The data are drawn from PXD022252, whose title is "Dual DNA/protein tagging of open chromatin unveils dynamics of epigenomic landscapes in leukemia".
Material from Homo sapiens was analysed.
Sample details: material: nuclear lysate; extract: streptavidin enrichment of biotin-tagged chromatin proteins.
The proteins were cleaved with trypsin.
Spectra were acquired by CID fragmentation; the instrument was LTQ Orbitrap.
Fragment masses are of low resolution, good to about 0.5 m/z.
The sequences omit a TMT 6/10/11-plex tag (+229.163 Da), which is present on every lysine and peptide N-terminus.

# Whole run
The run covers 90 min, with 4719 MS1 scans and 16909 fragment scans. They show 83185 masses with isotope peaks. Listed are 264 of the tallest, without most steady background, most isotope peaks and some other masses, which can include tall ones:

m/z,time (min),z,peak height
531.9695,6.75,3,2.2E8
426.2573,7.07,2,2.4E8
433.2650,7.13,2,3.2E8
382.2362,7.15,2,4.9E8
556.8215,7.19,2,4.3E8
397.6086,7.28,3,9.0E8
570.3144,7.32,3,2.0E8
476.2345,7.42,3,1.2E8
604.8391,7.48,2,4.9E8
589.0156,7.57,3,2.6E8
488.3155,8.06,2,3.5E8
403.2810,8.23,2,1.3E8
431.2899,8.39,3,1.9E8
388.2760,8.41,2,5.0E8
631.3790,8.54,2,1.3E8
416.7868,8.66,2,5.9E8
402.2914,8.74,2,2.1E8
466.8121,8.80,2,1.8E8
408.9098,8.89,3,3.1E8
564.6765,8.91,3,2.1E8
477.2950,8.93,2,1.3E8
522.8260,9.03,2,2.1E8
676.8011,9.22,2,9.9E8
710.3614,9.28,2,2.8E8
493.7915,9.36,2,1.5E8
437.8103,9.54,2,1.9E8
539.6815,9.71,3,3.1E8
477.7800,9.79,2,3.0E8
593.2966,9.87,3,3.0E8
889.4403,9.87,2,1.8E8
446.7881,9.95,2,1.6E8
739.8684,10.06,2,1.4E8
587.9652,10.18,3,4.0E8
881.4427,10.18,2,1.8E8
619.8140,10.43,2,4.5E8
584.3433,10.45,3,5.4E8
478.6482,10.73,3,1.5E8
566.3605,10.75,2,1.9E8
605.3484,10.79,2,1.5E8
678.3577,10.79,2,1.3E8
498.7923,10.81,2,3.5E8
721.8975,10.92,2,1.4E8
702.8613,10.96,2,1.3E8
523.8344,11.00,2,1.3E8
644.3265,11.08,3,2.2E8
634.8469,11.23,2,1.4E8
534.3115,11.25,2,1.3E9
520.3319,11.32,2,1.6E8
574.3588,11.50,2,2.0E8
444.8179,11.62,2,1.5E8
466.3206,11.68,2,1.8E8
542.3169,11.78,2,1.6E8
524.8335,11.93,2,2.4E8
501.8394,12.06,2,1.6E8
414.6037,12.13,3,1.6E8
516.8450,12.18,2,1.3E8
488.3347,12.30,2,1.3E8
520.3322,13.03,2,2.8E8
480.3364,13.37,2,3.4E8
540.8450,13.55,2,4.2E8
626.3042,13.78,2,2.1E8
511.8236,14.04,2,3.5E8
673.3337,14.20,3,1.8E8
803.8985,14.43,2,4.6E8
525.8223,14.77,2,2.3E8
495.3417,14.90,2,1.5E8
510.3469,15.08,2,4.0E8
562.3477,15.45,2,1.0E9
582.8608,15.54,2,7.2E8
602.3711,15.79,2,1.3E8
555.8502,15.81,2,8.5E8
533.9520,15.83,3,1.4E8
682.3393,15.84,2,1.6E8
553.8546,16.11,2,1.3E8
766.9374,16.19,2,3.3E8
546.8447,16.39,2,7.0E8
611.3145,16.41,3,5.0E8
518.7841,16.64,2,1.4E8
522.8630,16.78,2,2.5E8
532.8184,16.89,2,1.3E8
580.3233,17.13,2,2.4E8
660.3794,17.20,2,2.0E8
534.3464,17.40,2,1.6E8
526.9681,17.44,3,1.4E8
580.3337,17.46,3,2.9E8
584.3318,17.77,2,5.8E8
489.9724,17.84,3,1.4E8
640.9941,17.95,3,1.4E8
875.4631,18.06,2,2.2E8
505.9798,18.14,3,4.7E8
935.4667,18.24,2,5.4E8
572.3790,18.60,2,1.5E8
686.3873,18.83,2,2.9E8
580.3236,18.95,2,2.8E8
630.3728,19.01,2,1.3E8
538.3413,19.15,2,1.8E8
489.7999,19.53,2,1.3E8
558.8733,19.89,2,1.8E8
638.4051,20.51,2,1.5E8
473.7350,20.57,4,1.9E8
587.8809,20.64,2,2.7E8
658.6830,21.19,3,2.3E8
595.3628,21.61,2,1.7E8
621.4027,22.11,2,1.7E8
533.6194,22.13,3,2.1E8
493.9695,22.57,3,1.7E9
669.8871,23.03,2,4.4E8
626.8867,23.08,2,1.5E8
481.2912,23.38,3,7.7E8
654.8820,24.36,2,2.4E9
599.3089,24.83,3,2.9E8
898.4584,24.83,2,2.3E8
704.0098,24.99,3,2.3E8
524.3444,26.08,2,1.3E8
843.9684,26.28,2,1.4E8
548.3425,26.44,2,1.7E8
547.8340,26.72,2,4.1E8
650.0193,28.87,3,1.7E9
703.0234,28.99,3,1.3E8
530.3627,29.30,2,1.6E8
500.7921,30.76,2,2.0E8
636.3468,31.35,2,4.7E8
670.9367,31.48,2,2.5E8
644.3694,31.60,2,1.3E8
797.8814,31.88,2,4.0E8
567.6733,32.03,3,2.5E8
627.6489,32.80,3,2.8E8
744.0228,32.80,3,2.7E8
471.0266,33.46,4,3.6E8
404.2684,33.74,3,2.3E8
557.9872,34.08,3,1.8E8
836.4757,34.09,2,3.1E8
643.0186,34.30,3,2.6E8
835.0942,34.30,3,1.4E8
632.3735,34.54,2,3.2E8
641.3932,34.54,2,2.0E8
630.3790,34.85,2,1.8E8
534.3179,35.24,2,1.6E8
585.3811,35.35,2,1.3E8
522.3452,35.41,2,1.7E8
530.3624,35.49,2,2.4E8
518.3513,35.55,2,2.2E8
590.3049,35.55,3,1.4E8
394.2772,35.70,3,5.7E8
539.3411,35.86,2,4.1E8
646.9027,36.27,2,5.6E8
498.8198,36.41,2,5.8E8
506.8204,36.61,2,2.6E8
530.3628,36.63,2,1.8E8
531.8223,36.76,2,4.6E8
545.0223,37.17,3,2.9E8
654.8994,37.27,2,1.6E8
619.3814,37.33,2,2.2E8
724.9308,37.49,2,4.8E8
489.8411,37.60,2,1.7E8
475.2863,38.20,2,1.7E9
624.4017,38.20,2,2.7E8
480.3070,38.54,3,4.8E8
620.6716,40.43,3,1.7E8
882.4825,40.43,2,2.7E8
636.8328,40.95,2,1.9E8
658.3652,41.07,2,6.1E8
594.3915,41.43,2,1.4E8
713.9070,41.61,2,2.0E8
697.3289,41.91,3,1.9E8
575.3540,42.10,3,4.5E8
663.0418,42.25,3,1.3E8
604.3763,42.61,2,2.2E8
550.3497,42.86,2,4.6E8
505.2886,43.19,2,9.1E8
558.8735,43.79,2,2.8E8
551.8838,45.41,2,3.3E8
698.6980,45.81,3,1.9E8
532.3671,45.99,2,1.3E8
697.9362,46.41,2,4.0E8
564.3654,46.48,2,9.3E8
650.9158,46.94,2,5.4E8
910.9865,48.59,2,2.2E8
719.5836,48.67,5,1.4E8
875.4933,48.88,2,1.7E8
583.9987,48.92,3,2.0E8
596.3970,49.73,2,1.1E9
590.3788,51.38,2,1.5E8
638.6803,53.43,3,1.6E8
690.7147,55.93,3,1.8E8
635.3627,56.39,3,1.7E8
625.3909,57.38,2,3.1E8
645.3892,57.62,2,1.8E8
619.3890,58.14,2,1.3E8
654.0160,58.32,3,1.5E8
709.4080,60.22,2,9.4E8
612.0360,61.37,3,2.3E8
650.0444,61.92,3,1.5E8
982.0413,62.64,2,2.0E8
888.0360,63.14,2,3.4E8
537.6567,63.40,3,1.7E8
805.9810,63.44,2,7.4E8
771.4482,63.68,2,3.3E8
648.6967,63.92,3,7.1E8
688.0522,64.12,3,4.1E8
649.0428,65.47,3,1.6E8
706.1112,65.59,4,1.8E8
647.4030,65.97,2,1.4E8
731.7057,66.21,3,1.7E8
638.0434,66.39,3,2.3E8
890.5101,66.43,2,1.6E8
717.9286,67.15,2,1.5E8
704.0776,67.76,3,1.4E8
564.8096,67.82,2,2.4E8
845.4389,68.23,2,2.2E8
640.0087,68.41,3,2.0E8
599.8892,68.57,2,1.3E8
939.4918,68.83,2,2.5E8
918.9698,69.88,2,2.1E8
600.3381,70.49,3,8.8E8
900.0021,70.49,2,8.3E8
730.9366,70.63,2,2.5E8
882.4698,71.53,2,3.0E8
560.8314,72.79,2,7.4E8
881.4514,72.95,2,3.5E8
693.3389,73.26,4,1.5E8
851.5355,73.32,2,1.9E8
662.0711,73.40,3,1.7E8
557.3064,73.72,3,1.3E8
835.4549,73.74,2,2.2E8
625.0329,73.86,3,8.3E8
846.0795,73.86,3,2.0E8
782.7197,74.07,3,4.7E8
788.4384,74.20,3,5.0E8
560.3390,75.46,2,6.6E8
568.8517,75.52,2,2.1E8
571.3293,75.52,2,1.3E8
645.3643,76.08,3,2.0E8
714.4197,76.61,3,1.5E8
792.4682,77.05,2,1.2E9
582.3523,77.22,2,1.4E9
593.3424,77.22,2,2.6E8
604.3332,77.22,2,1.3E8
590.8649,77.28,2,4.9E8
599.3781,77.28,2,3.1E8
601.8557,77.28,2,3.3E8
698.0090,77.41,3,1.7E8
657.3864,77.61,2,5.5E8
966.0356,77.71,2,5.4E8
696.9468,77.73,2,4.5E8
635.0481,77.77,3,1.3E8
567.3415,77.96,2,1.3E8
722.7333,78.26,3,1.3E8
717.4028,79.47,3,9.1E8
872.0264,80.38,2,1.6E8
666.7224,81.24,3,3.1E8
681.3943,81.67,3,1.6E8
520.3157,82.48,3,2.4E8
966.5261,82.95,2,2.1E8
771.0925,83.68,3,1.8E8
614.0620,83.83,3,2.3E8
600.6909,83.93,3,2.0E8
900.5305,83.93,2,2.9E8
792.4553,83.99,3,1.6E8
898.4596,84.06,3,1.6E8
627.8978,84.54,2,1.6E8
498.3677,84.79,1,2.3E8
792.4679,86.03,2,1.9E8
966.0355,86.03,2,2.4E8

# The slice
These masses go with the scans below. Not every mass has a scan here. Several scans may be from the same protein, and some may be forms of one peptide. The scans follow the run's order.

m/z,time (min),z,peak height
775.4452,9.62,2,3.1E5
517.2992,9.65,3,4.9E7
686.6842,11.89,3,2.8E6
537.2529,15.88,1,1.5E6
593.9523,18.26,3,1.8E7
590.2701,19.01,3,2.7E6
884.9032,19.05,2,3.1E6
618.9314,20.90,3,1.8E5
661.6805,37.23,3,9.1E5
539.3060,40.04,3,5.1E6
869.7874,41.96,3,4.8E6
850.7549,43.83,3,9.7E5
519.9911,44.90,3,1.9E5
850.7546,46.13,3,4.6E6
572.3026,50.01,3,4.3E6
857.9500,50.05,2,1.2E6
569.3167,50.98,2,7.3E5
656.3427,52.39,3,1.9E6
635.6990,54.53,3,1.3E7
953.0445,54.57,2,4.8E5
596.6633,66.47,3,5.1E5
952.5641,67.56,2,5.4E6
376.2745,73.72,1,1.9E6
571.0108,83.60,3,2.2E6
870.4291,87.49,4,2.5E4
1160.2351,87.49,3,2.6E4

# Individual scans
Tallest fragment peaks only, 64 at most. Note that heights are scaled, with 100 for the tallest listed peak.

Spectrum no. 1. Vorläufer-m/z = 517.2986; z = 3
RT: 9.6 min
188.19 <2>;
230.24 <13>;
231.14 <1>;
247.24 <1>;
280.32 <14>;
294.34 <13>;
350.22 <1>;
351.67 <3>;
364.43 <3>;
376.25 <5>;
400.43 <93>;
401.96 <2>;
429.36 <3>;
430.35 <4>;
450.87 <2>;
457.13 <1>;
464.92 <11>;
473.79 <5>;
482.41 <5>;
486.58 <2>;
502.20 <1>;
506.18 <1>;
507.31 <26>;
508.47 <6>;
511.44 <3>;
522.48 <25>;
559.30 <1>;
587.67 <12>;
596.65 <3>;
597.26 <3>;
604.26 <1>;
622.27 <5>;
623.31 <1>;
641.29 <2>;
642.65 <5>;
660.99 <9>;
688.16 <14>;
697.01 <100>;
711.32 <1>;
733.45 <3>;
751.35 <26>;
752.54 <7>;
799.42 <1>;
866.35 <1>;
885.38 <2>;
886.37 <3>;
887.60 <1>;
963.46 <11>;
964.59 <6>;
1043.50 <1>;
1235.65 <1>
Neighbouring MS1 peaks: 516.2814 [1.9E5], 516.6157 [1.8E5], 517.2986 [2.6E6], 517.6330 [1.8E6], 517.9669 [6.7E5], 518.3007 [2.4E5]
What it could be: {"KPDEDMK": "99%"}
Peak annotations: y2 +MK 507.31; y3 +D 622.27; y4 +E 751.35; y5 +D 866.35; y6 +P 963.46; y6++ 482.41; b1++ +K 294.34; b3++ +PD 400.43; b4++ +E 464.92; b5++ +D 522.48; b6++ +M 587.67; y4-H2O 733.45; p-H2O+++ 511.44; y2 M+1 508.47; y3 M+1 623.31; y4 M+1 752.54; y6 M+1 964.59

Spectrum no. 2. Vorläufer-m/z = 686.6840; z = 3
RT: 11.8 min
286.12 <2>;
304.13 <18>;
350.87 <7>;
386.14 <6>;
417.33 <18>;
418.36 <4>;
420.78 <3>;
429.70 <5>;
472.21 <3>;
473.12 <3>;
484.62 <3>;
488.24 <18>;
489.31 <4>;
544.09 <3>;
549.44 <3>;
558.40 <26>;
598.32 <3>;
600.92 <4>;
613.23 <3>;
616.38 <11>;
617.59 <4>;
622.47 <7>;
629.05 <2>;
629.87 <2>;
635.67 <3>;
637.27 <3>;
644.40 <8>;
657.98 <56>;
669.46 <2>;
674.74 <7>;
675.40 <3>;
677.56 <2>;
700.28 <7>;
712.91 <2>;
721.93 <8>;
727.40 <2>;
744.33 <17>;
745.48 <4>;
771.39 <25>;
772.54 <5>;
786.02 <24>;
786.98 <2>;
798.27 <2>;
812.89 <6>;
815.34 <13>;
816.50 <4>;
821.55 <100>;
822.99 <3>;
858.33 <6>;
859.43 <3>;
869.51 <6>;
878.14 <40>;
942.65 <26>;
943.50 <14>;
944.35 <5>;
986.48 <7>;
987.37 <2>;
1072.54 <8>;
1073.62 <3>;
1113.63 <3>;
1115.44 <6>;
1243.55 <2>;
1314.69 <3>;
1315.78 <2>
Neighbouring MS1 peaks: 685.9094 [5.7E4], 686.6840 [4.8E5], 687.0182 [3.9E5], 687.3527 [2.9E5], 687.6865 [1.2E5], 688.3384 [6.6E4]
What it could be: {"AAQEAASQEQAQQALER": "99%"}
Peak annotations: y2 +ER 304.13; y3 +L 417.33; y4 +A 488.24; y5 +Q 616.38; y6 +Q 744.33; y7 +A 815.34; y9 +EQ 1072.54; y10++ +Q 600.92; y11++ +S 644.40; b5 700.28; b6 +A 771.39; b7 +S 858.33; b8 +Q 986.48; b9 +E 1115.44; b9++ 558.40; b10 +Q 1243.55; b10++ 622.47; b11 +A 1314.69; b11++ 657.98; b12++ +Q 721.93; b13++ +Q 786.02; b14++ +A 821.55; b15++ +L 878.14; b16++ +E 942.65; y2-H2O 286.12; y5-H2O 598.32; y3 M+1 418.36; y4 M+1 489.31; y6 M+1 745.48; b6 M+1 772.54; y7 M+1 816.50; b7 M+1 859.43; b8 M+1 987.37; y9 M+1 1073.62; b11 M+1 1315.78

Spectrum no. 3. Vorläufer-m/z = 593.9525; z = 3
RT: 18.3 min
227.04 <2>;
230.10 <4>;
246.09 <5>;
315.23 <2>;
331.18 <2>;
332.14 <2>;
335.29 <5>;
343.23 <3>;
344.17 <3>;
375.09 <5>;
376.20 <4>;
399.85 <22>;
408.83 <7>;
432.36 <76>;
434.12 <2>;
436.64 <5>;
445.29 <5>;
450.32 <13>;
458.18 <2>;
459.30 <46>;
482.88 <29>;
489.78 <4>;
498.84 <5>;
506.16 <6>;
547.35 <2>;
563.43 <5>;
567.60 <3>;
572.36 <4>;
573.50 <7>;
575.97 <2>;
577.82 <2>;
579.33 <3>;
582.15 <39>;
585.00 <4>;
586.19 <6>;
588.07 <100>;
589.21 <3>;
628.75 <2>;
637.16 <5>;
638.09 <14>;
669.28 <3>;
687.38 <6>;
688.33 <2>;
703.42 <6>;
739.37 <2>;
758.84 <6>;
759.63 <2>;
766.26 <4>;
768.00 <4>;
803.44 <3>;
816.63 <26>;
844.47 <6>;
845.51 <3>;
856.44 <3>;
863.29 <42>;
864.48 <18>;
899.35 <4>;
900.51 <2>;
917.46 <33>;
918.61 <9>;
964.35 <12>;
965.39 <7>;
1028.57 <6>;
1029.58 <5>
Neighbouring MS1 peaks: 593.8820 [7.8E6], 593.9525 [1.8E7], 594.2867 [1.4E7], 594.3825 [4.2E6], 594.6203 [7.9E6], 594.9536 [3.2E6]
What it could be: {"VEQTETPEMMEAR": "99%"}
Peak annotations: y2 +AR 246.09; y3 +E 375.09; y4 +M 506.16; y5 +M 637.16; y6 +E 766.26; y7 +P 863.29; y7++ 432.36; y8 +T 964.35; y8++ 482.88; b2 +VE 458.18; b3 +Q 586.19; b4 +T 687.38; b6 +ET 917.46; b6++ 459.30; b8++ +PE 572.36; b9++ +M 638.09; b10++ +M 703.42; b12++ +EA 803.44; b4-H2O 669.28; b6-H2O++ 450.32; p-H2O+++ 588.07; b4 M+1 688.33; y7 M+1 864.48; b6 M+1 918.61; y8 M+1 965.39

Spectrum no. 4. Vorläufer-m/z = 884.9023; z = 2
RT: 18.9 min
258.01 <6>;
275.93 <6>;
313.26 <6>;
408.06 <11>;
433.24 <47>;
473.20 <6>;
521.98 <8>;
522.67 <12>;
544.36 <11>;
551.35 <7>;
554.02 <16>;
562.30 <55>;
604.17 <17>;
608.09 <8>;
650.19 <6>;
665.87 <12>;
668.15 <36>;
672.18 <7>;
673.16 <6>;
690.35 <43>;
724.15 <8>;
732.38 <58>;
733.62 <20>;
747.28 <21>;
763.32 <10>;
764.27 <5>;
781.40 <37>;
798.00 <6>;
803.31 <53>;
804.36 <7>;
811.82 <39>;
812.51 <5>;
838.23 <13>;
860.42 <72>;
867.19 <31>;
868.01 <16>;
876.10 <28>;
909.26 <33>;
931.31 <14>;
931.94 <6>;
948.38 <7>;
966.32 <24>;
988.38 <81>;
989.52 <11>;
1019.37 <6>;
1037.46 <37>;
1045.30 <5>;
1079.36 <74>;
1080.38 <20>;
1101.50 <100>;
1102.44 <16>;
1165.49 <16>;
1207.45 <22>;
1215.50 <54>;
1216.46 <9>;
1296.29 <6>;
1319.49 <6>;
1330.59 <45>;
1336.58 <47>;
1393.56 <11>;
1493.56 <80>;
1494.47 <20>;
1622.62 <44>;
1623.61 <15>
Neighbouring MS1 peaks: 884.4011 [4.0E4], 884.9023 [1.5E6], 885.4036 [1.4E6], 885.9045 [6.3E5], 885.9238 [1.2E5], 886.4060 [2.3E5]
What it could be: {"DQMQQQLNDYEQ": "99%"}
Peak annotations: y2 +EQ 275.93; y4 +DY 554.02; y5 +N 668.15; y6 +L 781.40; y7 +Q 909.26; y8 +Q 1037.46; y9 +Q 1165.49; y10 +M 1296.29; b2 +DQ 473.20; b3 +M 604.17; b4 +Q 732.38; b5 +Q 860.42; b6 +Q 988.38; b7 +L 1101.50; b8 +N 1215.50; b9 +D 1330.59; b10 +Y 1493.56; b11 +E 1622.62; y2-H2O 258.01; y5-H2O 650.19; y6-H2O 763.32; y8-H2O 1019.37; p-H2O++ 876.10; b6 M+1 989.52; b7 M+1 1102.44; b8 M+1 1216.46; b10 M+1 1494.47; b11 M+1 1623.61

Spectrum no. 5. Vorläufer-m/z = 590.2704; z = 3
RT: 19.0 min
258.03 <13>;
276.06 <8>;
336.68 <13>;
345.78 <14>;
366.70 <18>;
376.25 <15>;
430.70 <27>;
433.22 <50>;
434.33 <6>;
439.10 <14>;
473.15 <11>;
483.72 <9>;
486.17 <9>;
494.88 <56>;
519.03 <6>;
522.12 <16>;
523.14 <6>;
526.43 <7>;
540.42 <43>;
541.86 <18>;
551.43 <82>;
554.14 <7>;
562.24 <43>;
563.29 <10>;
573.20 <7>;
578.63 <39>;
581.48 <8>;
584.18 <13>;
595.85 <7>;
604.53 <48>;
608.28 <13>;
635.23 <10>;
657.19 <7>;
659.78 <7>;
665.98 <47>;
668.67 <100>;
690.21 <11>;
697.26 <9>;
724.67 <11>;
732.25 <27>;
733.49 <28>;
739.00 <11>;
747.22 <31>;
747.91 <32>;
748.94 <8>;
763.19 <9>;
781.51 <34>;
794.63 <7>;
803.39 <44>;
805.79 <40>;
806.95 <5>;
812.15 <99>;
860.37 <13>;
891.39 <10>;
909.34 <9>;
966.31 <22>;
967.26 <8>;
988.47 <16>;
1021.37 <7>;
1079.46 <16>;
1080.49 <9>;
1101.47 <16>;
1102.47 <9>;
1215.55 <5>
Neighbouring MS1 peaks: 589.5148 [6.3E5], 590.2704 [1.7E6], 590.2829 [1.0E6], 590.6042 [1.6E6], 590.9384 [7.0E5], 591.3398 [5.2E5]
Same neutral mass as scan 4, in a different charge state and at about the same time. The peaks in common include scan 4's b5, b6, b7, b8, y2, y4, y6 and y7.
What it could be: {"DQMQQQLNDYEQ": "99%"}
Peak annotations: y2 +EQ 276.06; y3 +Y 439.10; y4 +D 554.14; y6 +LN 781.51; y7 +Q 909.34; b2 +DQ 473.15; b3 +M 604.53; b4 +Q 732.25; b5 +Q 860.37; b6 +Q 988.47; b6++ 494.88; b7 +L 1101.47; b7++ 551.43; b8 +N 1215.55; b8++ 608.28; b9++ +D 665.98; b10++ +Y 747.22; b11++ +E 812.15; b7 M+1 1102.47

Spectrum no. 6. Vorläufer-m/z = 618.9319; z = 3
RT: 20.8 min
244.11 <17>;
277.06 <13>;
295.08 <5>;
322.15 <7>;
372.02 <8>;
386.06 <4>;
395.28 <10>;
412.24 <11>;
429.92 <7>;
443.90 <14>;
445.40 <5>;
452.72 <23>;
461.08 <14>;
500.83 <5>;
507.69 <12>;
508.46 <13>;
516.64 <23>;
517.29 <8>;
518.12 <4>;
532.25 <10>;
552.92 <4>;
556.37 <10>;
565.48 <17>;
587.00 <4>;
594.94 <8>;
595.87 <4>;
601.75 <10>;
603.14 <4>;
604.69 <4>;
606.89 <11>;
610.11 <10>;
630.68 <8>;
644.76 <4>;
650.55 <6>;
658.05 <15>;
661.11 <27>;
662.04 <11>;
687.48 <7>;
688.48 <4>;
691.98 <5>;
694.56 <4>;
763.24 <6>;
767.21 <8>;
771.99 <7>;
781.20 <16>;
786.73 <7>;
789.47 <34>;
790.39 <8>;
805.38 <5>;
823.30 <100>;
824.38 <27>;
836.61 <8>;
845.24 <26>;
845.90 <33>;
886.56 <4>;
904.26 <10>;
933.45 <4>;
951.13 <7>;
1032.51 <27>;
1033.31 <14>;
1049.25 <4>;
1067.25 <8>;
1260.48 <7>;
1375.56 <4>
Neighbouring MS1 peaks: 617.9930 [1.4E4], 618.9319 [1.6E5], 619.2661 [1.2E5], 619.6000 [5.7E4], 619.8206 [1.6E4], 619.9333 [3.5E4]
What it could be: {"NTSEQDQPMGGWEM[Oxidation]": "99%"}
Peak annotations: y2 +EM[Oxidation] 295.08; y7 823.30; b2 +NT 445.40; b3 +S 532.25; b4 +E 661.11; b5 +Q 789.47; b5++ 395.28; b6 +D 904.26; b6++ 452.72; b7 +Q 1032.51; b7++ 516.64; b8++ +P 565.48; b9 +M 1260.48; b9++ 630.68; b12++ +GGW 781.20; b13++ +E 845.24; y2-H2O 277.06; b7-H2O++ 507.69; b8-H2O++ 556.37; b12-H2O++ 771.99; b13-H2O++ 836.61; b4 M+1 662.04; b5 M+1 790.39; y7 M+1 824.38

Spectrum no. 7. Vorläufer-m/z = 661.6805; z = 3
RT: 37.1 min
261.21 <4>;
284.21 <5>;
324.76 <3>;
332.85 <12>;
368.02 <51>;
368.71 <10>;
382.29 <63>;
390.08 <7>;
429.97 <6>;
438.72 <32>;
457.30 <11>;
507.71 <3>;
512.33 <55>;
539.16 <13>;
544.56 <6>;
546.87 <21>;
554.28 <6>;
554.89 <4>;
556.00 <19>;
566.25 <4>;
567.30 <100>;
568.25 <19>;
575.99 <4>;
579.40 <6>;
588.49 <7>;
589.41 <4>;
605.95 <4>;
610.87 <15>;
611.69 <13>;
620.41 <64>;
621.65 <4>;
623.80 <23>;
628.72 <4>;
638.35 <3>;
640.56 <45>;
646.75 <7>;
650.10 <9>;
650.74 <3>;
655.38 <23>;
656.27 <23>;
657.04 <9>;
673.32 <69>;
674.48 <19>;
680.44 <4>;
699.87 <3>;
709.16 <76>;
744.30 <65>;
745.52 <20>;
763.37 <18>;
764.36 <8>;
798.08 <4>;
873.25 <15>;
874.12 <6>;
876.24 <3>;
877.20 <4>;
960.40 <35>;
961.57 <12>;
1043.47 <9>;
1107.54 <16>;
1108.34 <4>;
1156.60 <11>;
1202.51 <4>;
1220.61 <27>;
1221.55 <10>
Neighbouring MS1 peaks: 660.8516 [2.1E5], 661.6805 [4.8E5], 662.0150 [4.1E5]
What it could be: {"SLHPVLM[Oxidation]SEAPWNTR": "99%"}
Peak annotations: y3 +NTR 390.08; y5 +PW 673.32; y6 +A 744.30; y7 +E 873.25; y8 +S 960.40; y9 +M[Oxidation] 1107.54; y9++ 554.28; y10 +L 1220.61; y10++ 610.87; y12++ +PV 709.16; b3 +SLH 567.30; b3++ 284.21; b4++ +P 332.85; b5 +V 763.37; b5++ 382.29; b6++ +L 438.72; b7++ +M[Oxidation] 512.33; b8++ +S 556.00; b9++ +E 620.41; y10-H2O 1202.51; y12-H2O++ 699.87; b8-H2O++ 546.87; b10-H2O++ 646.75; b3 M+1 568.25; y5 M+1 674.48; b5 M+1 764.36; y7 M+1 874.12; y8 M+1 961.57; y10 M+1 1221.55

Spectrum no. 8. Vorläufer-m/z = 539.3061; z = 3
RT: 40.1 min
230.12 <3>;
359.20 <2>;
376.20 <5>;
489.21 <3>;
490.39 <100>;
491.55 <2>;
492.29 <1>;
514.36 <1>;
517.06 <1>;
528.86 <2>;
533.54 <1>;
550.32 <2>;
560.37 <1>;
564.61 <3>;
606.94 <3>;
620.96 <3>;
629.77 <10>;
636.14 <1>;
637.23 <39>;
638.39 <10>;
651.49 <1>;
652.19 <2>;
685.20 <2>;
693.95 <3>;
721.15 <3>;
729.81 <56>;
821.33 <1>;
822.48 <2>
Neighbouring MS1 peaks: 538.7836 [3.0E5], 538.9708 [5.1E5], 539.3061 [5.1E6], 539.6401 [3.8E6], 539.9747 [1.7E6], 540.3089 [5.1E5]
What it could be: none found

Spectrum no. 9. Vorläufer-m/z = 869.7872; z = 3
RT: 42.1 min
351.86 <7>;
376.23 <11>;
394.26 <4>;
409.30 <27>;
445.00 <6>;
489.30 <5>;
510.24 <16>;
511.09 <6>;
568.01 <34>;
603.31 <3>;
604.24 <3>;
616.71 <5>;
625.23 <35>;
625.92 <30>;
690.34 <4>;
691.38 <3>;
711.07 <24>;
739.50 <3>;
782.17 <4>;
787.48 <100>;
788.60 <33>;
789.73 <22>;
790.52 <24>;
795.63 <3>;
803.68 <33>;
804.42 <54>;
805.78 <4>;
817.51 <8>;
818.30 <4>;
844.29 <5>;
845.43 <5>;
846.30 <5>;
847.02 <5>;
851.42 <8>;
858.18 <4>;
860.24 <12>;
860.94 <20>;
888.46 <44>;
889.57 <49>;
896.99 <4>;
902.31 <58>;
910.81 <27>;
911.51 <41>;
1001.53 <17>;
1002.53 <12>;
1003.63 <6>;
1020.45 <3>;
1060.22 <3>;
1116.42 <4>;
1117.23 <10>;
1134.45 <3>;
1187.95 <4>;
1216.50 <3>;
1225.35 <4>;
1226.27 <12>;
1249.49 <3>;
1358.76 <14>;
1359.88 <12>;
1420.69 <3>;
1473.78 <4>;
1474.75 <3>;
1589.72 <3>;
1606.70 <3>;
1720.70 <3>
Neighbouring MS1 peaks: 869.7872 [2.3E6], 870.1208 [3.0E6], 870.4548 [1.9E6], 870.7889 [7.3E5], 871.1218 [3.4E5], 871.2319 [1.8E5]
What it could be: {"KDDSDDDGGGWITPSNIK": "99%"}
Peak annotations: y1 +K 376.23; y2 +I 489.30; y3 +N 603.31; y4 +S 690.34; y5 +P 787.48; y5++ 394.26; y6 +T 888.46; y11 1358.76; y12 +D 1473.78; b2++ +KD 351.86; b3 +D 817.51; b3++ 409.30; b5++ +SD 510.24; b6 +D 1134.45; b6++ 568.01; b7 +D 1249.49; b7++ 625.23; b10 +GGG 1420.69; b10++ 711.07; b11 +W 1606.70; b11++ 803.68; b12++ +I 860.24; b13++ +T 910.81; b16++ +PSN 1060.22; b11-NH3 1589.72; b12-H2O++ 851.42; b13-H2O++ or b13-NH3++ 902.31; y7 or b5-H2O 1001.53; y5 M+1 788.60; y11 M+1 1359.88; y12 M+1 1474.75

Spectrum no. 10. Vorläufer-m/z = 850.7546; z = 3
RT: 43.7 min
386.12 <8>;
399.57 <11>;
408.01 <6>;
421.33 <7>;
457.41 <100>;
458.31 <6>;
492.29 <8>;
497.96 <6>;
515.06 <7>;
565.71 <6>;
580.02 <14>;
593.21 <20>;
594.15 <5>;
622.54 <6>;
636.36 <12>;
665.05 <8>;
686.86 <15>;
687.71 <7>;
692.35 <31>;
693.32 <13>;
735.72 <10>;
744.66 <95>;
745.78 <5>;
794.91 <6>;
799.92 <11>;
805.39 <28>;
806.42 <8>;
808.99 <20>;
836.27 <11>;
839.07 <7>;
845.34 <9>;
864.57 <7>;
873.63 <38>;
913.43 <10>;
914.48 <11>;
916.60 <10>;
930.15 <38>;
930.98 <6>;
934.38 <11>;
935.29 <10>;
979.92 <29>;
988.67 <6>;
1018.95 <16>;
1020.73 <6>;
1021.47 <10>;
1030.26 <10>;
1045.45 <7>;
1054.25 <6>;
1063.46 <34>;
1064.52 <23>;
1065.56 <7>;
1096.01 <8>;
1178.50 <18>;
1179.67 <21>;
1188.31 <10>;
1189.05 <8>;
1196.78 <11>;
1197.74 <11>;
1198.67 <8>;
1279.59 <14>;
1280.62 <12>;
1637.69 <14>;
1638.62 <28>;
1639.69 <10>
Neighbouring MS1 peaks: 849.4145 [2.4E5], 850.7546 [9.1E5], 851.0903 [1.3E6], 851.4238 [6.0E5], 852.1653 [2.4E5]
What it could be: {"REPGEN[Deamidated]GTSLTDEELVTMSVR": "98%"}
Peak annotations: y4 492.29; y5 +T 593.21; y6 +V 692.35; y7 +L 805.39; y8 +E 934.38; y9 +E 1063.46; y10 +D 1178.50; y11 +T 1279.59; y15 1637.69; y19++ 1018.95; b1 +R 386.12; b5++ 399.57; b6 +N[Deamidated] 913.43; b6++ 457.41; b9++ +GTS 580.02; b10++ +L 636.36; b11++ +T 686.86; b12++ +D 744.66; b13++ +E 808.99; b14++ +E 873.63; b15++ +L 930.15; b16++ +V 979.92; b17++ +T 1030.26; b18++ +M 1096.01; b20++ +SV 1188.31; y9-H2O 1045.45; b13-H2O++ 799.92; b14-H2O++ 864.57; b20-H2O++ 1179.67; b17-NH3++ or b17-H2O++ 1021.47; y5 M+1 594.15; y6 M+1 693.32; y7 M+1 806.42; y9 M+1 1064.52; y11 M+1 1280.62

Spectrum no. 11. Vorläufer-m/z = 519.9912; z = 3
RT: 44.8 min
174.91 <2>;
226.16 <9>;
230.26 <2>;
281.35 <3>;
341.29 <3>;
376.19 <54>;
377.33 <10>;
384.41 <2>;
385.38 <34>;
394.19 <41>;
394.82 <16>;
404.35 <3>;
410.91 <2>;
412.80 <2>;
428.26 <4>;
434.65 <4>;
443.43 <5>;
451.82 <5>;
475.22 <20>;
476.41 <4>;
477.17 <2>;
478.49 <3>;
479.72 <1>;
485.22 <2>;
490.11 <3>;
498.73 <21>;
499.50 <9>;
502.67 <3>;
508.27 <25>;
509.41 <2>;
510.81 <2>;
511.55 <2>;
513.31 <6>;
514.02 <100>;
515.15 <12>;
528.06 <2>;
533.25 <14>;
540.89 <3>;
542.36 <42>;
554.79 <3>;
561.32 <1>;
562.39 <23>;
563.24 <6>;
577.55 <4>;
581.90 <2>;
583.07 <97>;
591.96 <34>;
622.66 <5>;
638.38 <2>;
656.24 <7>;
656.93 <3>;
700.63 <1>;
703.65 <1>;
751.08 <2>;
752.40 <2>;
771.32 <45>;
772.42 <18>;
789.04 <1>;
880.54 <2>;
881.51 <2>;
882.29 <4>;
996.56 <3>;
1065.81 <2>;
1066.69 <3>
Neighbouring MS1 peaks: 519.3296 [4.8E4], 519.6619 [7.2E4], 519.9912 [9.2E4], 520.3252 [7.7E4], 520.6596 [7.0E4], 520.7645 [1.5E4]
What it could be: {"IVLTDPQSVK": "99%"}
Peak annotations: y1 +K 376.19; y2 +V 475.22; y3 +S 562.39; y5++ +PQ 394.19; y6++ +D 451.82; b4 656.24; b5 +D 771.32; b6++ +P 434.65; b7 +Q 996.56; b7++ 498.73; b8++ +S 542.36; b9++ +V 591.96; b8-H2O++ 533.25; b9-H2O++ 583.07; p-H2O+++ 514.02; y1 M+1 377.33; y2 M+1 476.41; y3 M+1 563.24; b5 M+1 772.42

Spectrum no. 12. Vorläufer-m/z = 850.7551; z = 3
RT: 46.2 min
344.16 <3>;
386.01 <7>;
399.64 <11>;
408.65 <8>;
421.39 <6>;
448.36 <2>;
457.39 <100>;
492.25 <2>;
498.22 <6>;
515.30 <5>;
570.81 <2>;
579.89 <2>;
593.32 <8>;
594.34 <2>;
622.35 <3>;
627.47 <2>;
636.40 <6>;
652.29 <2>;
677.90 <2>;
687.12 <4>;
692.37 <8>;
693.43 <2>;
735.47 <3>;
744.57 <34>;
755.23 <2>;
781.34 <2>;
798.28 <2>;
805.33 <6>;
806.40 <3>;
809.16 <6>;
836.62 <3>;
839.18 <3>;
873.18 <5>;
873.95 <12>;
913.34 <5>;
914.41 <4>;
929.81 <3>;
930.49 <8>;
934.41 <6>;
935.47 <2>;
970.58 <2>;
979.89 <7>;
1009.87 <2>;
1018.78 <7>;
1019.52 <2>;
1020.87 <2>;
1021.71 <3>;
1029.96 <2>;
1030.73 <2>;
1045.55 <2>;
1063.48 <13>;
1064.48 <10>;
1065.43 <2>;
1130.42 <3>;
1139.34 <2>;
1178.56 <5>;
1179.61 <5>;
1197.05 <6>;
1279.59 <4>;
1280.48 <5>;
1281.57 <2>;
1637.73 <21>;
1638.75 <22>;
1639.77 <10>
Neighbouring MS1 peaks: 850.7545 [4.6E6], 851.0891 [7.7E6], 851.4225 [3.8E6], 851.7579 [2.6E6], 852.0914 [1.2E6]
Same precursor as scan 10, but 2 min later. The peaks in common include scan 10's y5, y6, y7, y8, y9, y10, y11 and y15.
What it could be: {"REPGEN[Deamidated]GTSLTDEELVTMSVR": "99%"}
Peak annotations: y4 492.25; y5 +T 593.32; y6 +V 692.37; y7 +L 805.33; y8 +E 934.41; y9 +E 1063.48; y10 +D 1178.56; y11 +T 1279.59; y15 1637.73; b1 +R 386.01; b2 +E 515.30; b5++ +PGE 399.64; b6 +N[Deamidated] 913.34; b6++ 457.39; b9++ +GTS 579.89; b10++ +L 636.40; b12++ +TD 744.57; b15++ +EEL 929.81; y3-NH3 344.16; b2-NH3 498.22; b11-H2O++ 677.90; b12-H2O++ 735.47; b20-H2O++ 1179.61; y6 M+1 693.43; y7 M+1 806.40; b6 M+1 914.41; y8 M+1 935.47; y9 M+1 1064.48; y15 M+1 1638.75

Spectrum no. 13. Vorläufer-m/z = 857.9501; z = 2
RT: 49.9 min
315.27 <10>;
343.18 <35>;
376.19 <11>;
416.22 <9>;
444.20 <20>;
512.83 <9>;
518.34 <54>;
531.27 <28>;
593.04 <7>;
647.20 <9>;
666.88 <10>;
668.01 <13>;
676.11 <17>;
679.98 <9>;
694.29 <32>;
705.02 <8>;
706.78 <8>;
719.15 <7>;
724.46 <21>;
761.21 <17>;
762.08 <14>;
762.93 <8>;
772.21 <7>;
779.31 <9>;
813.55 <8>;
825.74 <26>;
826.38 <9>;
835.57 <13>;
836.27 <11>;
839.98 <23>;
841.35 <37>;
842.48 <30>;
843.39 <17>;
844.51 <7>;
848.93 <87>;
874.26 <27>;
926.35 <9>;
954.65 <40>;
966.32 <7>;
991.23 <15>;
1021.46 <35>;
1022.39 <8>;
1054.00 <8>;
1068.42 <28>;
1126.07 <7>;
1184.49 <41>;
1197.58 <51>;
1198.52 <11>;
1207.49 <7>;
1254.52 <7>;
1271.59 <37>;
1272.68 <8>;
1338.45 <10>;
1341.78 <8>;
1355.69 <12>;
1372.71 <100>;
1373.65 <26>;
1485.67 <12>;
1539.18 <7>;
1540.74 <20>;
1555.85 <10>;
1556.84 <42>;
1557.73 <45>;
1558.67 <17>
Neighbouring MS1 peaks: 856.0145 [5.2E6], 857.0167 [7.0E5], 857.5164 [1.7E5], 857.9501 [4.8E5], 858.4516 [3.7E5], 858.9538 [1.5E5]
What it could be: {"ITSYFLNEGSQAR": "99%"}
Peak annotations: y5 518.34; y6 +E 647.20; y7 +N 761.21; y8 +L 874.26; y9 +F 1021.46; y10 +Y 1184.49; y10++ 593.04; y11 +S 1271.59; y12 +T 1372.71; b1 +I 343.18; b2 +T 444.20; b3 +S 531.27; b4 +Y 694.29; b5 +F 841.35; b6 +L 954.65; b7 +N 1068.42; b8 +E 1197.58; b10 +GS 1341.78; b12 +QA 1540.74; a2 416.22; a5 813.55; a1 or y6-H2O++ 315.27; p-H2O++ 848.93; y9 M+1 1022.39; b8 M+1 1198.52; y11 M+1 1272.68; y12 M+1 1373.65

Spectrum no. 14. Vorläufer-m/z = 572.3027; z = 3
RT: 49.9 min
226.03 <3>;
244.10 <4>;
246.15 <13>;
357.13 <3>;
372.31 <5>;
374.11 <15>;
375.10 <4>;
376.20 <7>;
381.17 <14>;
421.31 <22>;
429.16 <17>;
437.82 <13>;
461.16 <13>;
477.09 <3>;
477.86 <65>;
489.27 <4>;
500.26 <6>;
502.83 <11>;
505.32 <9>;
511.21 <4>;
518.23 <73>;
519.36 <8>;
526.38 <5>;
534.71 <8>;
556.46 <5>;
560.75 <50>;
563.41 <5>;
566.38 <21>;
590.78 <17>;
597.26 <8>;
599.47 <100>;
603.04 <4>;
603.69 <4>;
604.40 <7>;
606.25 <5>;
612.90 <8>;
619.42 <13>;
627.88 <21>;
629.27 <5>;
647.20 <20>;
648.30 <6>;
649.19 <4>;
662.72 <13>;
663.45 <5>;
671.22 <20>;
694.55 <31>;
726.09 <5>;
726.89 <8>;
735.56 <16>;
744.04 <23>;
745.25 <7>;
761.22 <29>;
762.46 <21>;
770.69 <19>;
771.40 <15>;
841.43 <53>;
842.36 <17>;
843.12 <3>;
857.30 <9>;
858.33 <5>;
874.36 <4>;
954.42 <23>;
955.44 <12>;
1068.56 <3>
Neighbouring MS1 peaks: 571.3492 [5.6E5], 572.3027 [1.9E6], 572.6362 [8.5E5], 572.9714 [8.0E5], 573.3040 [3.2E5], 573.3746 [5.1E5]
Same neutral mass as scan 13, at another charge and at about the same time. The peaks in common include scan 13's b5, b6, b7, y5, y6, y7 and y8.
What it could be: {"ITSYFLNEGSQAR": "99%"}
Peak annotations: y2 +AR 246.15; y3 +Q 374.11; y4 +S 461.16; y5 +G 518.23; y6 +E 647.20; y7 +N 761.22; y7++ 381.17; y8 +L 874.36; y8++ 437.82; y9++ +F 511.21; b5 841.43; b5++ 421.31; b6 +L 954.42; b6++ 477.86; b7 +N 1068.56; b7++ 534.71; b8++ +E 599.47; b9++ +G 627.88; b10++ +S 671.22; b11++ +Q 735.56; b12++ +A 770.69; y3-NH3 357.13; y8-NH3 857.30; p-H2O+++ 566.38; y3 M+1 375.10; y5 M+1 519.36; y6 M+1 648.30; b5 M+1 842.36; y8-NH3 M+1 858.33; b6 M+1 955.44

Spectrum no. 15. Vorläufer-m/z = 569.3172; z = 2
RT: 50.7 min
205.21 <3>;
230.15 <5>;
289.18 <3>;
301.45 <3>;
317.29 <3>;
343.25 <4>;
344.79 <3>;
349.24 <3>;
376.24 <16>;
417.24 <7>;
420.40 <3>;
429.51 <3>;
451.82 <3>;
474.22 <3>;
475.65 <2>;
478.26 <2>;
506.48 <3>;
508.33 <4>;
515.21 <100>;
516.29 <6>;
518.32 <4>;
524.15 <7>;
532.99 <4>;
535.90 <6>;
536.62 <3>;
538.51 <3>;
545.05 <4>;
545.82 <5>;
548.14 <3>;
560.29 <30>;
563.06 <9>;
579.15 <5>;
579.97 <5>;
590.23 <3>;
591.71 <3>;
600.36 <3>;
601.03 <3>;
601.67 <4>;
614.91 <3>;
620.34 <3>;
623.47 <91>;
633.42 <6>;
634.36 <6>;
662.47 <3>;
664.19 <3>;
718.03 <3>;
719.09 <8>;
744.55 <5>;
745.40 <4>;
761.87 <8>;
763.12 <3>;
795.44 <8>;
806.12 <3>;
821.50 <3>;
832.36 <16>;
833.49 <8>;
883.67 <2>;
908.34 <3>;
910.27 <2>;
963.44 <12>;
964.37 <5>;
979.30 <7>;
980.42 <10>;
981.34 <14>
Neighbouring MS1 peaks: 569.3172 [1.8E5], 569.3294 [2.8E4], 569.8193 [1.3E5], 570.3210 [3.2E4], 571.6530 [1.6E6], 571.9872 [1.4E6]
What it could be: {"IGDFGLMR": "95%"}
Peak annotations: y5 623.47; y7 +GD 795.44; b1 +I 343.25; b3 +GD 515.21; b6 +FGL 832.36; b7 +M 963.44; p-H2O++ 560.29; b3 M+1 516.29; b6 M+1 833.49; b7 M+1 964.37

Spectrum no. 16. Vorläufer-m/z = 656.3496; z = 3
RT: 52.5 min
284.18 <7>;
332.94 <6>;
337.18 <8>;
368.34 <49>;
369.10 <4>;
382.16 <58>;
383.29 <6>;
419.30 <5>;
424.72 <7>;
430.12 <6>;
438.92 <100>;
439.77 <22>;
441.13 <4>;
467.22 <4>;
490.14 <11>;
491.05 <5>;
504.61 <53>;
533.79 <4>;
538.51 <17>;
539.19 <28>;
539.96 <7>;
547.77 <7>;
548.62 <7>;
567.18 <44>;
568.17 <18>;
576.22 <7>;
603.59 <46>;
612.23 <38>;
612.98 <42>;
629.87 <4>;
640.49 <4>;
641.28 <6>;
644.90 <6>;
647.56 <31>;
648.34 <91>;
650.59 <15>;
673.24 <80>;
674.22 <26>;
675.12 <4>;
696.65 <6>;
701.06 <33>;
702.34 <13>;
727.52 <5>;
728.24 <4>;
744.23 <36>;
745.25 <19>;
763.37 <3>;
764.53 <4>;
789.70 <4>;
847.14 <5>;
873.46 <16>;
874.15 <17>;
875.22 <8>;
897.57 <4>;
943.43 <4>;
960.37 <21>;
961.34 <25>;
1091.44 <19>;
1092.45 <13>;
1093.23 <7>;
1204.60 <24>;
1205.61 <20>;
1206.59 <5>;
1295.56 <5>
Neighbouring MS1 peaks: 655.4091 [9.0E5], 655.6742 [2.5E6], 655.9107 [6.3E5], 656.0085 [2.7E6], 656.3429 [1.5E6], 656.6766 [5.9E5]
Compared with scan 7, the neutral mass is about 15.99 Da lighter. Shared peaks include scan 7's b3++, b5, b5++, b6++, y5, y6, y7 and y8. Shifted by that mass, divided by the ion's charge: that scan's b7++ to 504.61, b8++ to 547.77, b9++ to 612.23, y9 to 1091.44, y10 to 1204.60.
What it could be: {"SLHPVLMSEAPWNTR": "99%"}
Peak annotations: y4 576.22; y5 +P 673.24; y5++ 337.18; y6 +A 744.23; y7 +E 873.46; y8 +S 960.37; y9 +M 1091.44; y10 +L 1204.60; y12++ +PV 701.06; b2 +SL 430.12; b3 +H 567.18; b3++ 284.18; b5 +PV 763.37; b5++ 382.16; b6++ +L 438.92; b7++ +M 504.61; b8++ +S 547.77; b9++ +E 612.23; b10++ +A 648.34; p-H2O+++ 650.59; b3 M+1 568.17; y5 M+1 674.22; y6 M+1 745.25; y9 M+1 1092.45

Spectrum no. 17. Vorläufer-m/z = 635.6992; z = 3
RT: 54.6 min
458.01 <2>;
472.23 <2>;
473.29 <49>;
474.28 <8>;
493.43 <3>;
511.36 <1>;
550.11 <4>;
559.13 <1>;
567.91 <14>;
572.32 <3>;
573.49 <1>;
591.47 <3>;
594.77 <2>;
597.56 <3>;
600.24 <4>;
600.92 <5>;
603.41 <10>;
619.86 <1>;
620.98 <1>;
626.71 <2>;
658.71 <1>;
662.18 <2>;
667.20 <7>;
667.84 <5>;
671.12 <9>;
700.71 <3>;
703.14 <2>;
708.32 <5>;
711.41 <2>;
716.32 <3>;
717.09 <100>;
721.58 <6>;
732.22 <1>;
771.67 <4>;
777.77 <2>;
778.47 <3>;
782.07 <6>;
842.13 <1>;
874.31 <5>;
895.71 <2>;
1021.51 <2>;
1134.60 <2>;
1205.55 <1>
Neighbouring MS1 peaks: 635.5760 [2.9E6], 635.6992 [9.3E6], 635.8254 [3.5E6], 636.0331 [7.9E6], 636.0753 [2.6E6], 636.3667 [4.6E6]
What it could be: {"FLTSDNNIAQVPK": "99%"}
Peak annotations: y2 +PK 473.29; y3 +V 572.32; y4 +Q 700.71; y5 +A 771.67; b3 +FLT 591.47; b8++ 567.91; b9++ +A 603.41; b11++ +QV 717.09; y2 M+1 474.28; y3 M+1 573.49

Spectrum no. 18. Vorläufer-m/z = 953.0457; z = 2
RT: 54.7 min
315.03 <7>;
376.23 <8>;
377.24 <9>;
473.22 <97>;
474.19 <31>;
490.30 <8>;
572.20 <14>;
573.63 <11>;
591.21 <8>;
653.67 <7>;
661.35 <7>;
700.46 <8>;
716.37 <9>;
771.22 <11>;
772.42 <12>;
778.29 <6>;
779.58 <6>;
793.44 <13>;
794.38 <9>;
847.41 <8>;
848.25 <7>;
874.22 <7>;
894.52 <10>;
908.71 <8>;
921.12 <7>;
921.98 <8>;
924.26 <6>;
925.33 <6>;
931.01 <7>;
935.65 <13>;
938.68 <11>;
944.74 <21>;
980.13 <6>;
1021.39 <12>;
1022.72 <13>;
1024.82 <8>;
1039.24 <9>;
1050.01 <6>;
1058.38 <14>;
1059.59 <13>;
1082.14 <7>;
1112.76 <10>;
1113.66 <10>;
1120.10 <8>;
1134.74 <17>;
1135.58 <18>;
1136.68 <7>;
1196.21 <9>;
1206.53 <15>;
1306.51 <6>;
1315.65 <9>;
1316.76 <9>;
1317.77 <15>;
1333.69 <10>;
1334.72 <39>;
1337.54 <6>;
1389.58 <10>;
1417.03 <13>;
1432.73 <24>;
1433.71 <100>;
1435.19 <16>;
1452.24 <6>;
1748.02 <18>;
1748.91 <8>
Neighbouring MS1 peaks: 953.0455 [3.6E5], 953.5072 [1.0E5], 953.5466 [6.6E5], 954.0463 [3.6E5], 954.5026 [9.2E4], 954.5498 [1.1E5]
The same neutral mass as scan 17, in a different charge state and at about the same time. Shared peaks include that scan's b3, y2, y3, y4 and y5.
What it could be: {"FLTSDNNIAQVPK": "99%"}
Peak annotations: y1 +K 376.23; y2 +P 473.22; y3 +V 572.20; y4 +Q 700.46; y5 +A 771.22; y8 +NNI 1112.76; b1 +F 377.24; b2 +L 490.30; b3 +T 591.21; b5 +SD 793.44; b7 +NN 1021.39; b8 +I 1134.74; b10 +AQ 1333.69; b11 +V 1432.73; b4-NH3 661.35; b10-H2O 1315.65; y2 M+1 474.19; b10-H2O M+1 1316.76

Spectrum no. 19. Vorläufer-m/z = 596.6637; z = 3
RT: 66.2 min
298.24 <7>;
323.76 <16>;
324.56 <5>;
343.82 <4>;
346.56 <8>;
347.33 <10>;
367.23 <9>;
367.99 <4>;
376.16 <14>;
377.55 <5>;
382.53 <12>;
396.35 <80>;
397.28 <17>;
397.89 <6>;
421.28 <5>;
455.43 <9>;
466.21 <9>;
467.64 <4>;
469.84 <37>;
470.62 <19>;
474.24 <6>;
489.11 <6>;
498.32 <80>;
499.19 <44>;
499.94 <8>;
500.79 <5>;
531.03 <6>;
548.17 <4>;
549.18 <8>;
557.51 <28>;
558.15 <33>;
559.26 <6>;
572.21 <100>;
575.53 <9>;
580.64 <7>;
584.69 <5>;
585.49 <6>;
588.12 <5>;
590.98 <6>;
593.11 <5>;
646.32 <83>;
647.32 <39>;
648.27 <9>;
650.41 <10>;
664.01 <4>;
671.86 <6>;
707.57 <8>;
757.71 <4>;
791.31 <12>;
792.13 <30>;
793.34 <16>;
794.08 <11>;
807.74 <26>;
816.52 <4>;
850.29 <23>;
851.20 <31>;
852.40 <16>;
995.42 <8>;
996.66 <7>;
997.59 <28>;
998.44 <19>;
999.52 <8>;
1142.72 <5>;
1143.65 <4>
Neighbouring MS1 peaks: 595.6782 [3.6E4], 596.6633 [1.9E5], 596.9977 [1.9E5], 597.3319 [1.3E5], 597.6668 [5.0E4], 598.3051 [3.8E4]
What it could be: {"HVEPVFGFPQFVR": "99%"}
Peak annotations: y3 +FVR 421.28; y4 +Q 549.18; y5 +P 646.32; y5++ 323.76; y7 +GF 850.29; y8 +F 997.59; b1 +H 367.23; b2 +V 466.21; b3++ +E 298.24; b5 +PV 791.31; b5++ 396.35; b6++ +F 469.84; b7 +G 995.42; b7++ 498.32; b8 +F 1142.72; b8++ 572.21; b12++ 807.74; y5 M+1 647.32; y8 M+1 998.44; b8 M+1 1143.65

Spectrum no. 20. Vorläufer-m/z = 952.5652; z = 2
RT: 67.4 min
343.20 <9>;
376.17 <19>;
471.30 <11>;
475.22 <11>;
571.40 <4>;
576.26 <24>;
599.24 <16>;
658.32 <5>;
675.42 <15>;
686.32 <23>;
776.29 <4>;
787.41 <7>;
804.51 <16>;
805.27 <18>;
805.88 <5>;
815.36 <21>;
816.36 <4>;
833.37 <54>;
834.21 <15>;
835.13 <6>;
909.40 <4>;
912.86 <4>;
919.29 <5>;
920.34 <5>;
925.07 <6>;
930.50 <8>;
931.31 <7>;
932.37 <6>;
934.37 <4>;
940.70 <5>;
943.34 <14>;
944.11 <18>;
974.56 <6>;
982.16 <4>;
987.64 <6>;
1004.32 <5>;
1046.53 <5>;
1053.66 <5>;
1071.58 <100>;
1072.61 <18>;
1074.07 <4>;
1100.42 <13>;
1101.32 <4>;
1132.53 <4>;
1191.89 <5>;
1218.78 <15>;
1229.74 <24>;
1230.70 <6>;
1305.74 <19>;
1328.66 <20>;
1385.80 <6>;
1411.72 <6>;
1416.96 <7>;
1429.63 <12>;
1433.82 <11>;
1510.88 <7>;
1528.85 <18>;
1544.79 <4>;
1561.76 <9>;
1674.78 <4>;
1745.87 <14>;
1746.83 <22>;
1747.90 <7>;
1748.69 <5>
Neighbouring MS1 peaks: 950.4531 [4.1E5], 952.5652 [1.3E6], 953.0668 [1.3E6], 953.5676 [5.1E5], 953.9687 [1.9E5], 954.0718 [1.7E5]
What it could be: {"LQQSFPGIEVTVK": "99%"}
Peak annotations: y1 +K 376.17; y2 +V 475.22; y3 +T 576.26; y4 +V 675.42; y5 +E 804.51; y7 +GI 974.56; y8 +P 1071.58; y9 +F 1218.78; y10 +S 1305.74; y11 +Q 1433.82; y12 +Q 1561.76; b1 +L 343.20; b2 +Q 471.30; b3 +Q 599.24; b4 +S 686.32; b5 +F 833.37; b6 +P 930.50; b7 +G 987.64; b8 +I 1100.42; b9 +E 1229.74; b10 +V 1328.66; b11 +T 1429.63; b12 +V 1528.85; y5-NH3 787.41; y8-H2O 1053.66; y12-NH3 1544.79; b5-H2O 815.36; b11-H2O 1411.72; b12-H2O 1510.88; a3 571.40; a5 805.27; p-H2O++ 943.34; b5 M+1 834.21; y8 M+1 1072.61; b8 M+1 1101.32; b9 M+1 1230.70

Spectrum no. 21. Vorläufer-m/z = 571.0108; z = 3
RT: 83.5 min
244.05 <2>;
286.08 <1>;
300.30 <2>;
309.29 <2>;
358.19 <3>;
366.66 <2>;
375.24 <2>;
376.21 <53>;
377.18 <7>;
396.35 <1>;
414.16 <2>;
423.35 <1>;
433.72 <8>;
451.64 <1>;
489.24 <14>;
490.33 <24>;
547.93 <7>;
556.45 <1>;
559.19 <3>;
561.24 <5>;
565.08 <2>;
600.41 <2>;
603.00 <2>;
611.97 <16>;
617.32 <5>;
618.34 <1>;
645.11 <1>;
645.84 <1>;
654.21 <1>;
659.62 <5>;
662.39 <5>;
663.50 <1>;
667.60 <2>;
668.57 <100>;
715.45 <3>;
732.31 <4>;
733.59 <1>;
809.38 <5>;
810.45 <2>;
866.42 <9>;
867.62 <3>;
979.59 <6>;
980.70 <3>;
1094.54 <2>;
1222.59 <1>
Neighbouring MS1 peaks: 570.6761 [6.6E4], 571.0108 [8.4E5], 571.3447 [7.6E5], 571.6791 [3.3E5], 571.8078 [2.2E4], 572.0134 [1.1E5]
What it could be: {"FALTFGLDQLK": "55%", "FALTFGLDQIK": "40%"}
The sequence fits with Ile and with Leu.
Peak annotations under the best match: y1 +K 376.21; y2 +L 489.24; y3 +Q 617.32; y4 +D 732.31; y4++ 366.66; b1 +F 377.18; b3 +AL 561.24; b4 +T 662.39; b5 +F 809.38; b6 +G 866.42; b6++ 433.72; b7 +L 979.59; b7++ 490.33; b8 +D 1094.54; b8++ 547.93; b9 +Q 1222.59; b9++ 611.97; b10++ +L 668.57; y1-H2O 358.19; b9-H2O++ 603.00; p-H2O+++ 565.08; y3 M+1 618.34; b4 M+1 663.50; b5 M+1 810.45; b7 M+1 980.70

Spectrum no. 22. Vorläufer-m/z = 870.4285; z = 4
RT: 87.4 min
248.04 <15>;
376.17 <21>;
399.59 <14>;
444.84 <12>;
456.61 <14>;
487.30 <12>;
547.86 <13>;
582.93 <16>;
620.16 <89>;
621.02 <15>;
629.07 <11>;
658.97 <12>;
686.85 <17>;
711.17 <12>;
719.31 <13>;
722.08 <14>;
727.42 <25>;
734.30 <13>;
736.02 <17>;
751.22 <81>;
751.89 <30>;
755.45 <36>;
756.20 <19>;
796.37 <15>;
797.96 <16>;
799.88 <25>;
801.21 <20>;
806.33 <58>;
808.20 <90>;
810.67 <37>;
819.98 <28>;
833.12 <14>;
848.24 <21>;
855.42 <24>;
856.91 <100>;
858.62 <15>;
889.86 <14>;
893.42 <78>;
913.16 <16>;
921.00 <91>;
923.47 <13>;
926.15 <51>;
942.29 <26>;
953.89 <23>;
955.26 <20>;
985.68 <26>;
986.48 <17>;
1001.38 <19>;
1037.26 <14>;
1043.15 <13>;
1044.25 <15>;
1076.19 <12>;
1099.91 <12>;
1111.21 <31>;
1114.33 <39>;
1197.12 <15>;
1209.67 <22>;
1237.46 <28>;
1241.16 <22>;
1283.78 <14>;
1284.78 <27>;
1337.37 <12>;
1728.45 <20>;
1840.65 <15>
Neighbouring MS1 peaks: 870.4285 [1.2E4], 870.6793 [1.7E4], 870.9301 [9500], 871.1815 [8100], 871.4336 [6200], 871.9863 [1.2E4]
What it could be: {"SQALGNQNSENEILLEGDDDTLSSVDEK": "90%"}
Peak annotations: y1 +K 376.17; y3 +DE 620.16; y4 +V 719.31; y5 +S 806.33; y6 +S 893.42; y12++ 755.45; y13++ +E 819.98; y18++ 1111.21; b11++ 686.85; b12++ +E 751.22; b15++ +ILL 921.00; b16++ +E 985.68; b21++ 1237.46; y2-H2O 487.30; b14-H2O++ 855.42; b22-H2O++ 1284.78; b23++ or y10 1337.37; y3 M+1 621.02

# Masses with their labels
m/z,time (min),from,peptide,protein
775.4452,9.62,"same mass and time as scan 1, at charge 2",KPDEDMK,NUP98
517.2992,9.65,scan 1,KPDEDMK,NUP98
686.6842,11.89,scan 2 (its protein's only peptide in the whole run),AAQEAASQEQAQQALER,THAP4 (rests on one peptide)
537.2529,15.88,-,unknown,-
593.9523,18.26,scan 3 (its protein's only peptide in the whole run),VEQTETPEMMEAR,MSH6 (rests on one peptide)
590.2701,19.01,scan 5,DQMQQQLNDYEQ,LMNB1
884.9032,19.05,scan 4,DQMQQQLNDYEQ,LMNB1
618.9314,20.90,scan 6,NTSEQDQPMGGWEM[Oxidation],LMNB1
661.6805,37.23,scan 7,SLHPVLM[Oxidation]SEAPWNTR,ACTL6A
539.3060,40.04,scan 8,unknown,-
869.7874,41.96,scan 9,KDDSDDDGGGWITPSNIK,NOB1
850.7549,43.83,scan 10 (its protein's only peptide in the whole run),REPGEN[Deamidated]GTSLTDEELVTMSVR,MAFG (rests on one peptide)
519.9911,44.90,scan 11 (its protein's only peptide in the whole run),IVLTDPQSVK,MAPK6 (rests on one peptide)
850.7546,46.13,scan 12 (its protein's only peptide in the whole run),REPGEN[Deamidated]GTSLTDEELVTMSVR,MAFG (rests on one peptide)
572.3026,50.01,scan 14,ITSYFLNEGSQAR,RNASEH2A
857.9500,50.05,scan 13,ITSYFLNEGSQAR,RNASEH2A
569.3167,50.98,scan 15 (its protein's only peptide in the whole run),IGDFGLMR,TNK2 (rests on one peptide)
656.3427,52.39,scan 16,SLHPVLMSEAPWNTR,ACTL6A
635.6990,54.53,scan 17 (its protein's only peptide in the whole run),FLTSDNNIAQVPK,NPAT (rests on one peptide)
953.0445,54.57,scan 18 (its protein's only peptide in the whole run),FLTSDNNIAQVPK,NPAT (rests on one peptide)
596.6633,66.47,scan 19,HVEPVFGFPQFVR,RNASEH2A
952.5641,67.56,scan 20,LQQSFPGIEVTVK,RNASEH2A
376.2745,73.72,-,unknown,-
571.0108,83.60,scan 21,FALTFGLDQLK (I or L uncertain),STAG2 (or a close relative)
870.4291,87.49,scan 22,SQALGNQNSENEILLEGDDDTLSSVDEK,LRBA
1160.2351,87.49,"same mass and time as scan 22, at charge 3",SQALGNQNSENEILLEGDDDTLSSVDEK,LRBA

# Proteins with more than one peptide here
- Scans 4, 5 and 6: 2 peptides of Lamin-B1 (LMNB1, P20700). These scans cover residues 351-362 and 458-471 of its 586 residues.
- Scans 13, 14, 19 and 20: 3 peptides of Ribonuclease H2 subunit A (RNASEH2A, O75792). These scans cover residues 153-165, 223-235 and 268-280 of its 299 residues.